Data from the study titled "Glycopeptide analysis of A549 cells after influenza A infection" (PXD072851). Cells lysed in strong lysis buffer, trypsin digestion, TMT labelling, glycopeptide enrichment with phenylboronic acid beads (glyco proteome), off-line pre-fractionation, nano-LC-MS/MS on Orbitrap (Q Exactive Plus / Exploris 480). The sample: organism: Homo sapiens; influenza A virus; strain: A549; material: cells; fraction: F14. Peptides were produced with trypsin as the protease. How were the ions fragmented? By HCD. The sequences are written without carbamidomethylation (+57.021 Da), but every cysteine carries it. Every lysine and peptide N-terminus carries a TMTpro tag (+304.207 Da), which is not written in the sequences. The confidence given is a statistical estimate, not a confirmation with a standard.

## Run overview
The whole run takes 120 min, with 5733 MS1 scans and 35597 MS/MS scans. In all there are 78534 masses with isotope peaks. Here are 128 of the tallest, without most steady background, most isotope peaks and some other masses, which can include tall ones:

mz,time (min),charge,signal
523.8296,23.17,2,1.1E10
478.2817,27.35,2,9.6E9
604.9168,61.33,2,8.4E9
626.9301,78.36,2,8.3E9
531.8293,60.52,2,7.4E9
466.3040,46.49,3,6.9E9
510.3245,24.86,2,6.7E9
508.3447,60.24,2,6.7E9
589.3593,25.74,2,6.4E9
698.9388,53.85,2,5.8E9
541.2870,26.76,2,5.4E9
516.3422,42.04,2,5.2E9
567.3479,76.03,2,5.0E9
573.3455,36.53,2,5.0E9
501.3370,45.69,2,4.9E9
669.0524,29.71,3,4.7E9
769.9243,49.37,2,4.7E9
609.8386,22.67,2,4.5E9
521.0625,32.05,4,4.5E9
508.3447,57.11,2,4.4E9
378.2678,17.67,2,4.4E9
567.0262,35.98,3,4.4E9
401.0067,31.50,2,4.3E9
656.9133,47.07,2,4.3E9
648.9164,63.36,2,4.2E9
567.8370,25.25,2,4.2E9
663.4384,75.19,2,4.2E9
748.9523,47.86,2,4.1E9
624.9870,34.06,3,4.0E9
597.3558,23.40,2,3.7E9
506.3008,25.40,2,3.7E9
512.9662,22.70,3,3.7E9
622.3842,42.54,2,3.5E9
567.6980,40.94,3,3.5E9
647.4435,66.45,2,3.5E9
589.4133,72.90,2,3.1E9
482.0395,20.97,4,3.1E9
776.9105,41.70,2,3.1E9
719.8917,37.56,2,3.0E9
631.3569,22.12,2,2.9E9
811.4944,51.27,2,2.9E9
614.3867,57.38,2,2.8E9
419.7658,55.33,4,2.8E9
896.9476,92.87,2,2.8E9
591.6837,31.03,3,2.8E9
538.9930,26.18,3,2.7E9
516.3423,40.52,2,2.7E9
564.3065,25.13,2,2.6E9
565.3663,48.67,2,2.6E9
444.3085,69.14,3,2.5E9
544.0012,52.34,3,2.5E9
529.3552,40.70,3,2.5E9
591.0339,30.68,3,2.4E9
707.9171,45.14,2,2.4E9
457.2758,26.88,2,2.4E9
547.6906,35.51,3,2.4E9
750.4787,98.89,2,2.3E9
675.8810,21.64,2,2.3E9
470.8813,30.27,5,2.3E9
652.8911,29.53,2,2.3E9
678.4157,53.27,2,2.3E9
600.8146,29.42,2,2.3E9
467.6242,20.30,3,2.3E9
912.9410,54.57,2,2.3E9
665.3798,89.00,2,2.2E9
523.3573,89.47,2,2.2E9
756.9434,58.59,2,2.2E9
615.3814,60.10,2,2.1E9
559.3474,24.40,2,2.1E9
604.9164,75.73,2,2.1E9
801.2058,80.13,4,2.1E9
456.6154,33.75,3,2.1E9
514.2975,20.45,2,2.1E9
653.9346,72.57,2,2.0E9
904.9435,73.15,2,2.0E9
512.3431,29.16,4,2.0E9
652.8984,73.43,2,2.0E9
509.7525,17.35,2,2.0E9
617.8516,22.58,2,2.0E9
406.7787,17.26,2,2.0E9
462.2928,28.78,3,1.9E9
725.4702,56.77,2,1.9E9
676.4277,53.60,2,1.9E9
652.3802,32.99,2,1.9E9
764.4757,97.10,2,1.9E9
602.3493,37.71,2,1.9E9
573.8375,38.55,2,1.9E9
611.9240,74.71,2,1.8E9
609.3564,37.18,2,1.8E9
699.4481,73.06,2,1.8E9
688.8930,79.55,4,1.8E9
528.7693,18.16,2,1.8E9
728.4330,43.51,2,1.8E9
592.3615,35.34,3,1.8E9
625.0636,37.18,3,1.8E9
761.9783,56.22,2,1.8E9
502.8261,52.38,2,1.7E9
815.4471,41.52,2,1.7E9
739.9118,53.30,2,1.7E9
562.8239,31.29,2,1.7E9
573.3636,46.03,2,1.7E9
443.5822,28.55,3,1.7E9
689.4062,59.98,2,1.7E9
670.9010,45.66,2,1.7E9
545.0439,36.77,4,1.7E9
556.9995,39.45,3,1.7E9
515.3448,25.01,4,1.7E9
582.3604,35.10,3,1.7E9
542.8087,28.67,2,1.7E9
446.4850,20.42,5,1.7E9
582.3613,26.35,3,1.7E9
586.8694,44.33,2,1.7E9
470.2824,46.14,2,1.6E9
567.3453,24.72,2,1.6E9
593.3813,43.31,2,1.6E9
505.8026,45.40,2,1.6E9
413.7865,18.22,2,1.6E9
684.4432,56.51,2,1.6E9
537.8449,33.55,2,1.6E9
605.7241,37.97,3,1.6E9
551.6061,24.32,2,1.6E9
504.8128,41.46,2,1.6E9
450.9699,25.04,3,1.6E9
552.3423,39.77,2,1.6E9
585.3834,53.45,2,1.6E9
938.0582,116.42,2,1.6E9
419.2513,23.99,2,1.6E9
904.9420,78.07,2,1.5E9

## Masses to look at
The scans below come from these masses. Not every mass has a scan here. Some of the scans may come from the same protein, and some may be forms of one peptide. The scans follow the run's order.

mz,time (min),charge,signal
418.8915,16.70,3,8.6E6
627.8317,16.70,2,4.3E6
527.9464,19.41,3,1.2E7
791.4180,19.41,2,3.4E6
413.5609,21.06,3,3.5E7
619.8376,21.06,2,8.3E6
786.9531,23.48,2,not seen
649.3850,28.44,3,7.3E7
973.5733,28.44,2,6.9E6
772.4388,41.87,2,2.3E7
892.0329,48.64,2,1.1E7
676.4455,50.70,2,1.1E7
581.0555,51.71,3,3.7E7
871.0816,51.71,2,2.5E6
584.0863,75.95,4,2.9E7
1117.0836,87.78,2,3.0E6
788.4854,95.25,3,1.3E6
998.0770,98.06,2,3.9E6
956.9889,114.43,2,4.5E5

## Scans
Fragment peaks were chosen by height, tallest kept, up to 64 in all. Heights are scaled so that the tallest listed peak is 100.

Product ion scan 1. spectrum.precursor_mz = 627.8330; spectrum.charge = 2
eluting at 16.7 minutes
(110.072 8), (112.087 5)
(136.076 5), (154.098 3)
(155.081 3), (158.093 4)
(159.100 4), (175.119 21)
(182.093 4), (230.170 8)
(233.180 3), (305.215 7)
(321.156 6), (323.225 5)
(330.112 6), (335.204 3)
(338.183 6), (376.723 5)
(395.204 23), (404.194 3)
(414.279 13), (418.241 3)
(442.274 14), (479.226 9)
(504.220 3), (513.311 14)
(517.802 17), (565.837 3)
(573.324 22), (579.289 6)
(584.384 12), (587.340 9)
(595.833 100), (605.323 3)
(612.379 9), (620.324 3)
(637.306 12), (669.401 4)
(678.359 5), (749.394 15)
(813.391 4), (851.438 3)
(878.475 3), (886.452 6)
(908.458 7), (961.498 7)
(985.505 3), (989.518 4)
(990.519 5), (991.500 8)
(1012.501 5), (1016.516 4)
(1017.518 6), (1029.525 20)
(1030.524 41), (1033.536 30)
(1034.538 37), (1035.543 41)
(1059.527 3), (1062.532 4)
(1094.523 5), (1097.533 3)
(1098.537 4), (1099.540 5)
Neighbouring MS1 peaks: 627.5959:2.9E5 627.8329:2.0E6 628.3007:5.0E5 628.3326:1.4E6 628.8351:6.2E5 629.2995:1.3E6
Peak annotations:
Imm-H 110.07
Imm-R-NH3 112.09
Imm-Y 136.08
y1-NH3 158.09
y1 175.12
tag ion 305.22
y2-NH3 321.16
b4(2+) 335.20
y2 338.18
b5-H2O(2+) 376.72
a1 414.28
b1 442.27
b2 513.31
y5-CH4SO 579.29
a3 584.38
precursor-CH4SO(2+) 595.83
b3 612.38
b4 669.40
y6-CH4SO 678.36
y7-CH4SO 749.39
y7 813.39
b7-H2O 1062.53
Leading candidate: HAVGTM(ox)YR 99%

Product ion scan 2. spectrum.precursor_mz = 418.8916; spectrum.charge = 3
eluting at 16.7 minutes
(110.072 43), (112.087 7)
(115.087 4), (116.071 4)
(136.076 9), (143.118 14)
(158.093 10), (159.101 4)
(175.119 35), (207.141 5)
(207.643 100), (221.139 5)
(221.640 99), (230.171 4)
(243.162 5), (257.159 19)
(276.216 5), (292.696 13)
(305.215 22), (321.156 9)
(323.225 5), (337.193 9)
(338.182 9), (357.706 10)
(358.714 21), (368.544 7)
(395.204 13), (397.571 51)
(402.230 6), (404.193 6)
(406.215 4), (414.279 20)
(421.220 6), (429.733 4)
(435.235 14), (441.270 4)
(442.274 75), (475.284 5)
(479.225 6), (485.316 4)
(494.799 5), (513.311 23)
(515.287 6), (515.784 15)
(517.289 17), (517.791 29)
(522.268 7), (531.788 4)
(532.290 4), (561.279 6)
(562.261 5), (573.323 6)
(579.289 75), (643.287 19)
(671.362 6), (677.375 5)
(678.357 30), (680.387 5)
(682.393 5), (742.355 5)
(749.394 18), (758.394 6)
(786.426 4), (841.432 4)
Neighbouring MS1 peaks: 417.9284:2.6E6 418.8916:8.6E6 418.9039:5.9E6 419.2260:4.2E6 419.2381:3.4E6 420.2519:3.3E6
Same neutral mass as scan 1, in a different charge state and at about the same time. Recurring here: that scan's b1, b2, y1 and y2.
Peak annotations:
Imm-H 110.07
Imm-R-NH3 112.09
Imm-Y 136.08
y1-NH3 158.09
y1 175.12
b1(2+) 221.64
b2(2+) 257.16
tag ion 305.22
y2-NH3 321.16
y2 338.18
a1 414.28
y3-CH4SO 421.22
b1 442.27
a2 485.32
b2 513.31
y4-CH4SO 522.27
y5-CH4SO 579.29
y5 643.29
y6-CH4SO 678.36
y6 742.36
y7-CH4SO 749.39
Leading candidate: HAVGTM(ox)YR 99%

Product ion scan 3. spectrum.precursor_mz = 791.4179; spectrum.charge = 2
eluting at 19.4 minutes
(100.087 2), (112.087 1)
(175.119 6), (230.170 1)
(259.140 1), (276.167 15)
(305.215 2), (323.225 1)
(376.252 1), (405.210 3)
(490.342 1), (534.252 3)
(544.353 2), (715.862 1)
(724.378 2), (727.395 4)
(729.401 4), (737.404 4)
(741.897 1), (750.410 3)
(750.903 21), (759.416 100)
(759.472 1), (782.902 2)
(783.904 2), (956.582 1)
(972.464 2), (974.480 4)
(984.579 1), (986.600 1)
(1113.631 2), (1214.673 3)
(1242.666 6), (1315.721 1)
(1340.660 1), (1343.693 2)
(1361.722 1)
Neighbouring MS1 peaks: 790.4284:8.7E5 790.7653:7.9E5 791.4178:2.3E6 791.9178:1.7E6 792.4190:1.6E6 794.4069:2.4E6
Peak annotations:
Imm-R-NH3 112.09
y1 175.12
y2-NH3 259.14
y2 276.17
tag ion 305.22
y3 405.21
y4 534.25
b2-CH4SO 544.35
precursor-CH4SO(2+) 759.42
precursor-NH3(2+) 782.90
y8 974.48
b6-CH4SO 984.58
b8-CH4SO 1242.67
Leading candidate: M(ox)RPLTEEETR 99%

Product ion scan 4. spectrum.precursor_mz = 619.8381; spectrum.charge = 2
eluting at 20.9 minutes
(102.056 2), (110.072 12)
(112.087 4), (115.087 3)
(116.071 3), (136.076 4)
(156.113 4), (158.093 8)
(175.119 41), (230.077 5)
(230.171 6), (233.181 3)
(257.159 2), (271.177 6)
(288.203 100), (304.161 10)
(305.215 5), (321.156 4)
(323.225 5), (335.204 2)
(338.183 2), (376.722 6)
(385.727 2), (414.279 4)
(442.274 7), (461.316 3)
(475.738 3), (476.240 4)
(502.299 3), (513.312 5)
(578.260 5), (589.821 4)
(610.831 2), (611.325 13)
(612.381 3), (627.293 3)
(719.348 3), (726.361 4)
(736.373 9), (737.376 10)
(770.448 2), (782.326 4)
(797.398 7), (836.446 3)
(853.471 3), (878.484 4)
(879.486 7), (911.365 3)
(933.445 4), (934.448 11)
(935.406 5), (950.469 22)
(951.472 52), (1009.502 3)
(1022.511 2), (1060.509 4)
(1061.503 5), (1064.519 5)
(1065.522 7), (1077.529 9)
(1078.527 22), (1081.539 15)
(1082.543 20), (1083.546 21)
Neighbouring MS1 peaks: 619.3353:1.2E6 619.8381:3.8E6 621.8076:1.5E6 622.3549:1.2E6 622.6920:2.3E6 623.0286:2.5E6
Compared with scan 1, the neutral mass is about 15.99 Da lighter. Shared peaks include scan 1's b1, b2, b3, b4(2+), y1 and y2. Shifted by that mass: that scan's y7 to 797.40.
Peak annotations:
Imm-H 110.07
Imm-R-NH3 112.09
Imm-Y 136.08
y1-NH3 158.09
y1 175.12
tag ion 305.22
y2-NH3 321.16
b4(2+) 335.20
y2 338.18
b5-H2O(2+) 376.72
b5(2+) 385.73
a1 414.28
b1 442.27
b2 513.31
precursor-H2O(2+) 610.83
precursor-NH3(2+) 611.33
b3 612.38
y5 627.29
y6 726.36
b5 770.45
y7 797.40
Leading candidate: HAVGTMYR 99%

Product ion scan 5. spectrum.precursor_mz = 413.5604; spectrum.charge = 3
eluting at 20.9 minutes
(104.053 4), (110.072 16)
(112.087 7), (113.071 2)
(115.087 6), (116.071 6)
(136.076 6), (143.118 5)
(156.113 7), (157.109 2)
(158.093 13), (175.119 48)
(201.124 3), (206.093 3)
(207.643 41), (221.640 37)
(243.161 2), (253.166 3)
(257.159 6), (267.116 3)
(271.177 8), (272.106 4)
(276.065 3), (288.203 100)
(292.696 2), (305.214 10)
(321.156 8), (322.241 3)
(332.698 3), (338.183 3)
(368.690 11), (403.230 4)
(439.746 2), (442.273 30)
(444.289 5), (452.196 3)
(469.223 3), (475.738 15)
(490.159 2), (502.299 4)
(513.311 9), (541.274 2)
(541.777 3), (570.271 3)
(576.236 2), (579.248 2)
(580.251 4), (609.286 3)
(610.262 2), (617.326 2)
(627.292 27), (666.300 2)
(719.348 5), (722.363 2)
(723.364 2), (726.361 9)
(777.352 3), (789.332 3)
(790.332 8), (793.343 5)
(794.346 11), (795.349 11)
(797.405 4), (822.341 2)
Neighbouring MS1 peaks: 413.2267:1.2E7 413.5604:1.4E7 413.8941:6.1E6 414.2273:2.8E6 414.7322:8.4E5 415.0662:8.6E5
Same neutral mass as scan 4, at another charge and at about the same time. Shared peaks include that scan's b1, b2, y1, y2, y5, y6 and y7.
Peak annotations:
Imm-M 104.05
Imm-H 110.07
Imm-R-NH3 112.09
Imm-Y 136.08
y1-H2O 157.11
y1-NH3 158.09
y1 175.12
b1(2+) 221.64
b2(2+) 257.16
tag ion 305.21
y2-NH3 321.16
y2 338.18
b1 442.27
y3-NH3 452.20
y3 469.22
b2 513.31
y4 570.27
y5-H2O 609.29
y5-NH3 610.26
y5 627.29
y6 726.36
y7 797.41
Leading candidate: HAVGTMYR 99%

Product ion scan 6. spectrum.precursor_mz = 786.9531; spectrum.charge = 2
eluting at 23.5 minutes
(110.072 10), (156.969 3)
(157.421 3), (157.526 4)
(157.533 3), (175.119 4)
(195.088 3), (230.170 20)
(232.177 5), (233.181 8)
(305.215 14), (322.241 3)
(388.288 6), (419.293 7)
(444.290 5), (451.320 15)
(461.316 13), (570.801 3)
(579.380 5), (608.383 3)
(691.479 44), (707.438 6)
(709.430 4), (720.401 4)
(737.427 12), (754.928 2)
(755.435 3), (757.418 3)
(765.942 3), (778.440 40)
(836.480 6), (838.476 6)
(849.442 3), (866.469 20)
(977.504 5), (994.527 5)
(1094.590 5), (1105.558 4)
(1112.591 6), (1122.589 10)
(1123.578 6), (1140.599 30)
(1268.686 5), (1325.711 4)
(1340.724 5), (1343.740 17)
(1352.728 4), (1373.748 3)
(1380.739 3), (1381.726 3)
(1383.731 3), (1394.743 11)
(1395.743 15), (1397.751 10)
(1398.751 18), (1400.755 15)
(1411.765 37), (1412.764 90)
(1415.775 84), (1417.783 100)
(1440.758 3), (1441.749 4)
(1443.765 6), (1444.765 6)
Peak annotations:
tag ion 305.22
y1 451.32
b1 461.32
y2 579.38
b2 608.38
y3 707.44
a3 709.43
b3-NH3 720.40
b3 737.43
precursor-NH3(2+) 778.44
y4 836.48
a4 838.48
b4-NH3 849.44
b4 866.47
b5-NH3 977.50
b5 994.53
y6-H2O 1094.59
b6-NH3 1105.56
y6 1112.59
b6 1122.59
Leading candidate: RFEEQQK 99%

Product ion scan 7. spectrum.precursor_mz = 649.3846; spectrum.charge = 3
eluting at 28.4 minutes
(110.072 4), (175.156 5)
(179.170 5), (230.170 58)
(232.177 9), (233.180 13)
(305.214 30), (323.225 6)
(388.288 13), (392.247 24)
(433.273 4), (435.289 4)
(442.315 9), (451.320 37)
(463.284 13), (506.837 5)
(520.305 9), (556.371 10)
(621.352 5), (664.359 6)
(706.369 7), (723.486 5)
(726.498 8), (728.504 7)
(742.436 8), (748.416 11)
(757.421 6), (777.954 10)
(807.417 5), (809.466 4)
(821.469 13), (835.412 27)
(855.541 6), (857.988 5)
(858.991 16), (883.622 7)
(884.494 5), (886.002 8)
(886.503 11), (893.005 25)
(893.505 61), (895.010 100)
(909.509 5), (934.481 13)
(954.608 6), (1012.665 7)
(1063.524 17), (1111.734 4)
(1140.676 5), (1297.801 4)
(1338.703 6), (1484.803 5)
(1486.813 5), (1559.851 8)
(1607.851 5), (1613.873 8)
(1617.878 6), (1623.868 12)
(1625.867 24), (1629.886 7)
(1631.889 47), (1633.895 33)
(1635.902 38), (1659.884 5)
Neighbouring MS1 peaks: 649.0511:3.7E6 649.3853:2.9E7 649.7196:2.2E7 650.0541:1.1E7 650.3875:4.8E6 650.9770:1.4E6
Peak annotations:
tag ion 305.21
b1 392.25
a2 435.29
y2(2+) 442.32
y1 451.32
b2 463.28
y3(2+) 506.84
b3 520.31
y4(2+) 556.37
b5 706.37
y8(2+) 742.44
b9(2+) 748.42
y9(2+) 777.95
a6 807.42
b6 835.41
y2 883.62
b7 934.48
y3 1012.67
b8 1063.52
y4 1111.73
y6 1297.80
Leading candidate: SAGEGEVEKK 99%

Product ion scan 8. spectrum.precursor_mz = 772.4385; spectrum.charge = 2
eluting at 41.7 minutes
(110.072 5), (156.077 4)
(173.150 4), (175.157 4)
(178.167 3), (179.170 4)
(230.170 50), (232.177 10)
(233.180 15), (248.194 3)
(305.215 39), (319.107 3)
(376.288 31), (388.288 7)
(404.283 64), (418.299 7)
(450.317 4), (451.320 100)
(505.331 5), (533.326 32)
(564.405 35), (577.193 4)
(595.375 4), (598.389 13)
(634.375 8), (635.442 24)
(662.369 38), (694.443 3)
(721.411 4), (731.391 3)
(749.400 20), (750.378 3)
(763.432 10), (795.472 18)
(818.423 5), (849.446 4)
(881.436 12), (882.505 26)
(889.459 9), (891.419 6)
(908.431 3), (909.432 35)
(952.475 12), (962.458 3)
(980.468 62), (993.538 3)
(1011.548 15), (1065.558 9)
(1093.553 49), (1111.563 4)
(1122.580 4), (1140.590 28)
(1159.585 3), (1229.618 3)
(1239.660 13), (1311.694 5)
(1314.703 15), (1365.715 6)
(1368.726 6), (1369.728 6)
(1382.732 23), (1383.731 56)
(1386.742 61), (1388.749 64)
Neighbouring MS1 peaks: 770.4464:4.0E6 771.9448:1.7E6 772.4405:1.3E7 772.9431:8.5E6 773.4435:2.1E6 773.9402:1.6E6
Peak annotations:
tag ion 305.22
internal SCA 319.11
a1 376.29
b1 404.28
y1 451.32
a2 505.33
b2 533.33
y2 564.41
a3 634.38
y3 635.44
b3 662.37
a4 721.41
b4-H2O 731.39
b4 749.40
precursor-H2O(2+) 763.43
y4 795.47
a5 881.44
y5 882.51
b5-H2O 891.42
b5 909.43
a6 952.48
b6-H2O 962.46
b6 980.47
y6-H2O 993.54
y6 1011.55
a7 1065.56
b7 1093.55
y7-H2O 1122.58
y7 1140.59
Leading candidate: VEESCAIK 99%
Probable second peptide in the scan: GCEVVVSGK (2+), giving y3 595.38, y4 694.44, b4 750.38, b5 849.45

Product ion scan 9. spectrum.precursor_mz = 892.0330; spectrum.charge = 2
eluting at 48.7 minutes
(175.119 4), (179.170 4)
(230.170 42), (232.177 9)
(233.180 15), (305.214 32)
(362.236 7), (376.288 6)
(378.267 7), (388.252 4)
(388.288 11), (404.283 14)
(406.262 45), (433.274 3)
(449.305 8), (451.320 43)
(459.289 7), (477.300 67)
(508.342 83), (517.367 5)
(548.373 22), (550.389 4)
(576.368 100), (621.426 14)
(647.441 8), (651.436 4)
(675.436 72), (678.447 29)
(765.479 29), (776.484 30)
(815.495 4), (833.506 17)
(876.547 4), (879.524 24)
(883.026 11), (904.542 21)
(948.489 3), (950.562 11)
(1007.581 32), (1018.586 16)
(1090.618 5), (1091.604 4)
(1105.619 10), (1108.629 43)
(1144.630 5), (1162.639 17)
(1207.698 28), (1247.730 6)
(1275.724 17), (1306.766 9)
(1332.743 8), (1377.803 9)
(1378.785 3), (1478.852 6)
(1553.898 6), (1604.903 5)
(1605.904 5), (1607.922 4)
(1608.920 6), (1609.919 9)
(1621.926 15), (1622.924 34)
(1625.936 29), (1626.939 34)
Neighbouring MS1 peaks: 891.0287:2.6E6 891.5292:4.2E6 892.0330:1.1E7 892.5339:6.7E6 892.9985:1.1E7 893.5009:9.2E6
Peak annotations:
tag ion 305.21
a1 378.27
b1 406.26
a2 449.31
y1 451.32
b2-H2O 459.29
b2 477.30
y2 508.34
a3 548.37
b3 576.37
y3 621.43
a4 647.44
b4 675.44
y4 678.45
y5 765.48
b5 776.48
b6-H2O 815.50
b6 833.51
a7 876.55
y6 879.52
precursor-H2O(2+) 883.03
b7 904.54
y7 950.56
y8 1007.58
b8 1018.59
y9-H2O 1090.62
y9-NH3 1091.60
b9 1105.62
y9 1108.63
b10-H2O 1144.63
b10 1162.64
y10 1207.70
a11 1247.73
b11 1275.72
y11 1306.77
b12 1332.74
y12 1377.80
Leading candidate: TAVVTGANSGIGK 99%

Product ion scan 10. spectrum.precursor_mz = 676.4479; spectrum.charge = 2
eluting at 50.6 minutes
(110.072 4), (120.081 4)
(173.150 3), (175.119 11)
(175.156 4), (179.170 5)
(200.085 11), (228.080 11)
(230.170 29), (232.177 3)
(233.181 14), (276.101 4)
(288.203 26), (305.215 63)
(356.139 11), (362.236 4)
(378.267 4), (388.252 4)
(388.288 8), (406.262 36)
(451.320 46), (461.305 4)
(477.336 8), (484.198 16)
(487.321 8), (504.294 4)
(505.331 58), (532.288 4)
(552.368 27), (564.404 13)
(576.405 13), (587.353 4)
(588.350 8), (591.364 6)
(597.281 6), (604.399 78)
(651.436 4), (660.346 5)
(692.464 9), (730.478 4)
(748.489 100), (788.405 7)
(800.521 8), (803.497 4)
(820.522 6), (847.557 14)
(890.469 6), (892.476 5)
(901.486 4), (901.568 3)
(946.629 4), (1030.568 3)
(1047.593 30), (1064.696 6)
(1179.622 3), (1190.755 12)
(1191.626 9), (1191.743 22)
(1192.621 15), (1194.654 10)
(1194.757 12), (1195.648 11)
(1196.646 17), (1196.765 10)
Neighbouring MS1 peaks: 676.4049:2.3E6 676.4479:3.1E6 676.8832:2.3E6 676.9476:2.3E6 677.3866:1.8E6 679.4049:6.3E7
Peak annotations:
tag ion 305.22
a1 378.27
b1 406.26
y1 451.32
a2 477.34
b2-H2O 487.32
b2 505.33
y2 552.37
a3 576.41
b3 604.40
y3 651.44
y4-H2O 730.48
y4 748.49
b5 800.52
y5 847.56
b6 901.57
y6 946.63
Leading candidate: TVVPVTK 99%

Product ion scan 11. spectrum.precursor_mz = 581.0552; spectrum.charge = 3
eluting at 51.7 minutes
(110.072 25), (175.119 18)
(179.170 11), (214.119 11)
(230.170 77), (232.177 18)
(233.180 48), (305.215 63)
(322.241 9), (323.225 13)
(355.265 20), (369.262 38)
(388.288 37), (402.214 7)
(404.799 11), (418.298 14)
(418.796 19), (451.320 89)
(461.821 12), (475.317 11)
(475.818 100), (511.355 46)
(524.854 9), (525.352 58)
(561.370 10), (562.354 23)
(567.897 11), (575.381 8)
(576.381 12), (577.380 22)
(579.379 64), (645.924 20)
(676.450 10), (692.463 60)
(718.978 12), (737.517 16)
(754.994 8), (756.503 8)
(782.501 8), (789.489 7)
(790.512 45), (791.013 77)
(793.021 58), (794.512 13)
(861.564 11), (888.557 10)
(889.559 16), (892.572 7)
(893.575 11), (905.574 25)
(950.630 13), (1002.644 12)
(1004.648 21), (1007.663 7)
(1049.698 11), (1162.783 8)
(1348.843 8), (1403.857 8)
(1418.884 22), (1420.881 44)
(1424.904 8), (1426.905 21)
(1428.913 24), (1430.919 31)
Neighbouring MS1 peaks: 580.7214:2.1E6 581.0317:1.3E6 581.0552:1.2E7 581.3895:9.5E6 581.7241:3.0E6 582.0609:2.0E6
Peak annotations:
tag ion 305.22
b1(2+) 369.26
b2(2+) 418.80
y1 451.32
b3(2+) 475.82
b4(2+) 525.35
y2-H2O 561.37
y2-NH3 562.35
precursor-NH3(3+) 575.38
y2 579.38
b6(2+) 645.92
y3 692.46
b1 737.52
y5 905.57
b3 950.63
y6 1004.65
b4 1049.70
b5 1162.78
Leading candidate: KVNVLQK 99%

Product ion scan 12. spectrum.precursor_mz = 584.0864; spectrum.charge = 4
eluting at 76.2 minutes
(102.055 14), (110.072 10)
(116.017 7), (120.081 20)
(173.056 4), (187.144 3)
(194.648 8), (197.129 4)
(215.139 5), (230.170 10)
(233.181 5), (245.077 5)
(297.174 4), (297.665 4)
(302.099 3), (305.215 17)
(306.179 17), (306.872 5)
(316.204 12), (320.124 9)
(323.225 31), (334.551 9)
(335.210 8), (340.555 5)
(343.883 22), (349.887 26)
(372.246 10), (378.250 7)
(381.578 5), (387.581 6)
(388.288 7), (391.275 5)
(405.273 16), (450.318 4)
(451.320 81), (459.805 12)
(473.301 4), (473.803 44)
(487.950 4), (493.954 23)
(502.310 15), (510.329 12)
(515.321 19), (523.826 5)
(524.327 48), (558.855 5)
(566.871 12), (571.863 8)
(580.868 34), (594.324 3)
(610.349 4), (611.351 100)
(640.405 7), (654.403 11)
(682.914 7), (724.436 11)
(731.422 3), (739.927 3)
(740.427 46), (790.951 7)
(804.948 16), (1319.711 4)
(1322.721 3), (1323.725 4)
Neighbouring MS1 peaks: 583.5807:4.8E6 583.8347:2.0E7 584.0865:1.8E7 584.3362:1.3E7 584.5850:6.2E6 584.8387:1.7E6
Peak annotations: none made
Leading candidate: unidentified

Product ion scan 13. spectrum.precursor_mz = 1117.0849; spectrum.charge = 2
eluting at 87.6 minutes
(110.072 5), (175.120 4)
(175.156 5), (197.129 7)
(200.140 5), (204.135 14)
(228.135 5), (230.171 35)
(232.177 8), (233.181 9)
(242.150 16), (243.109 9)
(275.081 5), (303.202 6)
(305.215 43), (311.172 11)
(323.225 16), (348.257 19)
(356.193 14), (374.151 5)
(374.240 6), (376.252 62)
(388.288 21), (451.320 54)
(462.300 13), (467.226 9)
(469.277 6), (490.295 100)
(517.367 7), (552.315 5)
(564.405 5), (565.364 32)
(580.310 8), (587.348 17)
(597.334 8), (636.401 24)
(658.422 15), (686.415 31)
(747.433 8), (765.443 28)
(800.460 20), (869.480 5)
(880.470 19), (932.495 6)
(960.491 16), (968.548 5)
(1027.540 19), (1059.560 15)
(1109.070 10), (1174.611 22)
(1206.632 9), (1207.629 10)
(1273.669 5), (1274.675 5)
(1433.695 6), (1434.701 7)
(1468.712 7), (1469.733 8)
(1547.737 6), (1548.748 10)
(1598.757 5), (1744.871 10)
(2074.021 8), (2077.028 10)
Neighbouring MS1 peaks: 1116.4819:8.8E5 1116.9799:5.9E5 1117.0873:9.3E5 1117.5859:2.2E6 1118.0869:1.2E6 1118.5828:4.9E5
Peak annotations:
internal PV 197.13
internal NC 275.08
tag ion 305.22
internal NPV 311.17
a1 348.26
internal VNC 374.15
b1 376.25
y1 451.32
a2 462.30
b2 490.30
y2 565.36
b3 587.35
y3 636.40
a4 658.42
b4 686.42
y4-H2O 747.43
y4 765.44
b5 800.46
y5 880.47
a6 932.50
b6 960.49
y6 1027.54
b7 1059.56
y7 1174.61
b8 1206.63
b8 iso1 1207.63
y8 1273.67
y8 iso1 1274.68
y9 1433.70
y9 iso1 1434.70
b10 1468.71
y10 1547.74
y10 iso1 1548.75
Leading candidate: ANPVNCVFFDEANK 99%

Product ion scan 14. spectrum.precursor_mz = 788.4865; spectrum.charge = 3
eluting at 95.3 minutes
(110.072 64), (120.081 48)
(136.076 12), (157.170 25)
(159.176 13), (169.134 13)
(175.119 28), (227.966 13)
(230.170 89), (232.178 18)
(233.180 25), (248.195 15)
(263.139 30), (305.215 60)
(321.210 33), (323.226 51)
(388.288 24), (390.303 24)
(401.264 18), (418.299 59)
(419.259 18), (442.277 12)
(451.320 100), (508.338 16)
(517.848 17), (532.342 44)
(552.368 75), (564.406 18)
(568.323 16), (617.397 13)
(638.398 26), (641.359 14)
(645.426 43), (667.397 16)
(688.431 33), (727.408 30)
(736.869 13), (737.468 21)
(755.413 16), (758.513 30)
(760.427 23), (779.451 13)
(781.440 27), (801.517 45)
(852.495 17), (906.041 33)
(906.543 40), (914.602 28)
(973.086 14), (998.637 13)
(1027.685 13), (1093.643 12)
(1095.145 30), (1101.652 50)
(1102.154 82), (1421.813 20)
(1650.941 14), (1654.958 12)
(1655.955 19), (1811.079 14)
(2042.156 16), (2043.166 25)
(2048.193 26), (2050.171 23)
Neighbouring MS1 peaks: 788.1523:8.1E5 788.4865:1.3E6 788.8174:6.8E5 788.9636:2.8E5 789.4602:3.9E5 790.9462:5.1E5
Peak annotations:
tag ion 305.22
a1 390.30
b1 418.30
y1 451.32
b6(2+) 508.34
b2 532.34
y2 552.37
b3 645.43
y3 667.40
b4 758.51
y4 781.44
b14(2+) 906.04
b14(2+) iso1 906.54
y15(2+) 973.09
b6-NH3 998.64
b14 1811.08
Leading candidate: LNILTRPSGILVNDTK isolated at M+1 99%

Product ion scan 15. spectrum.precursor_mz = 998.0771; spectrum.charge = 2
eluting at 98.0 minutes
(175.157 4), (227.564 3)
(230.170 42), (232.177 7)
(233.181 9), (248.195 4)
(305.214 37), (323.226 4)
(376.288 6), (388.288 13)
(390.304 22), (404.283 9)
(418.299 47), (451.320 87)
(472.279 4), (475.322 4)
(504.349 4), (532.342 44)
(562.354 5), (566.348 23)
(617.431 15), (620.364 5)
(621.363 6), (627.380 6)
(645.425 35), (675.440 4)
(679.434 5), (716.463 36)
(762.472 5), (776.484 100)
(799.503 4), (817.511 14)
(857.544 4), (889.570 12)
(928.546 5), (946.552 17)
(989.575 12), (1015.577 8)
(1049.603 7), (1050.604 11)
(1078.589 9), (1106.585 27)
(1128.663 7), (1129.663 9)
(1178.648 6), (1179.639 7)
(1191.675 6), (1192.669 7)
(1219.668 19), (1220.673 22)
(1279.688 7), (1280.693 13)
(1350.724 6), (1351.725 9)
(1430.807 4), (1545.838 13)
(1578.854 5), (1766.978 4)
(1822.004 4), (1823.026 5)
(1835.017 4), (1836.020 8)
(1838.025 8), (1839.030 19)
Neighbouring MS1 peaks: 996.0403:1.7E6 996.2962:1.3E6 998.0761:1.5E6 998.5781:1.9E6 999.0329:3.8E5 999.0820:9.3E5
Peak annotations:
tag ion 305.21
a1 390.30
b1 418.30
y1 451.32
a2 504.35
b2 532.34
y2 566.35
a3 617.43
b3 645.43
y3 679.43
b4 716.46
y4 776.48
b5-H2O 799.50
b5 817.51
y5 889.57
b6-H2O 928.55
b6 946.55
y6 1049.60
a7 1078.59
b7 1106.59
y7 1178.65
a8 1191.68
a8 iso1 1192.67
b8 1219.67
b8 iso1 1220.67
y8 1279.69
y9 1350.72
y9 iso1 1351.73
Leading candidate: LNLATECLPLDK 99%

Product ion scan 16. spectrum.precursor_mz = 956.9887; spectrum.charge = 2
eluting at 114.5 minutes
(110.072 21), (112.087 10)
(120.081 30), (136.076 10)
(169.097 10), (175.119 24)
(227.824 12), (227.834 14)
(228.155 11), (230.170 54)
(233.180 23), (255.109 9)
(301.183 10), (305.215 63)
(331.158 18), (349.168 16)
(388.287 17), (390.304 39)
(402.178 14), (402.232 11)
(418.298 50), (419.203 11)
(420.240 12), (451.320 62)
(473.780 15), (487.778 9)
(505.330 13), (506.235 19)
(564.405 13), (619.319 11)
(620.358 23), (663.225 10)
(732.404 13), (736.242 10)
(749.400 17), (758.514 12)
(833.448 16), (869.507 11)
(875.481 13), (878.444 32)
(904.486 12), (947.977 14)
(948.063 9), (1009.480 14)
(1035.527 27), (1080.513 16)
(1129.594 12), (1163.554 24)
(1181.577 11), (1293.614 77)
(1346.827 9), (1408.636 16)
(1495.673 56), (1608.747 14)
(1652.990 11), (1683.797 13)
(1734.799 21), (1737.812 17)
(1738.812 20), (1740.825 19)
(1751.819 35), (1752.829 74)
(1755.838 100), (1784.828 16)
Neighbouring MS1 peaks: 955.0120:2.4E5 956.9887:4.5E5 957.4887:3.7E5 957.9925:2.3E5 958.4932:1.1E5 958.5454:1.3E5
Peak annotations:
Imm-R-NH3 112.09
Imm-F 120.08
y1 175.12
y2-NH3 255.11
tag ion 305.22
a1 390.30
y3-NH3 402.18
b1 418.30
y3 419.20
b2 505.33
y4 506.24
y5 619.32
b3 620.36
y6 732.40
b4 749.40
y7 833.45
b5 878.44
y8 904.49
precursor-H2O(2+) 947.98
b6 1009.48
y9 1035.53
b7 1080.51
b8-H2O 1163.55
b8 1181.58
y11 1293.61
y12 1408.64
y13 1495.67
Leading candidate: LSDEEMATILSFN(-nh3)R 75%

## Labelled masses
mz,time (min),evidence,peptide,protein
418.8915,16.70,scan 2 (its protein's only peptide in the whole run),HAVGTM(ox)YR,SLC25A19 (rests on one peptide)
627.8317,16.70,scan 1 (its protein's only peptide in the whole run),HAVGTM(ox)YR,SLC25A19 (rests on one peptide)
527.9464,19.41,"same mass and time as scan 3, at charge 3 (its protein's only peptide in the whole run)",M(ox)RPLTEEETR,NIP7 (rests on one peptide)
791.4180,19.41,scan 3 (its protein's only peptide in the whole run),M(ox)RPLTEEETR,NIP7 (rests on one peptide)
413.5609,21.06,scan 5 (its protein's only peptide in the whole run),HAVGTMYR,SLC25A19 (rests on one peptide)
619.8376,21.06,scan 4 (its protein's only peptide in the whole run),HAVGTMYR,SLC25A19 (rests on one peptide)
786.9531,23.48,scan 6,RFEEQQK,ZCCHC8
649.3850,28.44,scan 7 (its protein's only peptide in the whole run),SAGEGEVEKK,CWC27 (rests on one peptide)
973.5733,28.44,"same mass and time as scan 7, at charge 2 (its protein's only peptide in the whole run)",SAGEGEVEKK,CWC27 (rests on one peptide)
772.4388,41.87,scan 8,VEESCAIK,ZCCHC8
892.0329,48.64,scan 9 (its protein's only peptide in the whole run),TAVVTGANSGIGK,DHRS13 (rests on one peptide)
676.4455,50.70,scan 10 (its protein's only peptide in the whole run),TVVPVTK,CRYM (rests on one peptide)
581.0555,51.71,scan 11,KVNVLQK,ERC1
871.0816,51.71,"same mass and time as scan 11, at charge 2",KVNVLQK,ERC1
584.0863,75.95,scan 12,unlabelled,-
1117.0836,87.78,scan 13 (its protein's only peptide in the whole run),ANPVNCVFFDEANK,RMC1 (rests on one peptide)
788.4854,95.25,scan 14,LNILTRPSGILVNDTK isolated at M+1,ZCCHC8
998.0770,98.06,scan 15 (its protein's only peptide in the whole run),LNLATECLPLDK,TRMT10C (rests on one peptide)
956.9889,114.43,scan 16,LSDEEMATILSFN(-nh3)R (uncertain),"AKR1B10 (or a close relative), if the peptide is right"

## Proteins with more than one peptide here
- Scans 6, 8 and 14: 3 peptides of Zinc finger CCHC domain-containing protein 8 (ZCCHC8, Q6NZY4). These scans cover residues 74-89, 122-128 and 153-160 of its 707 residues.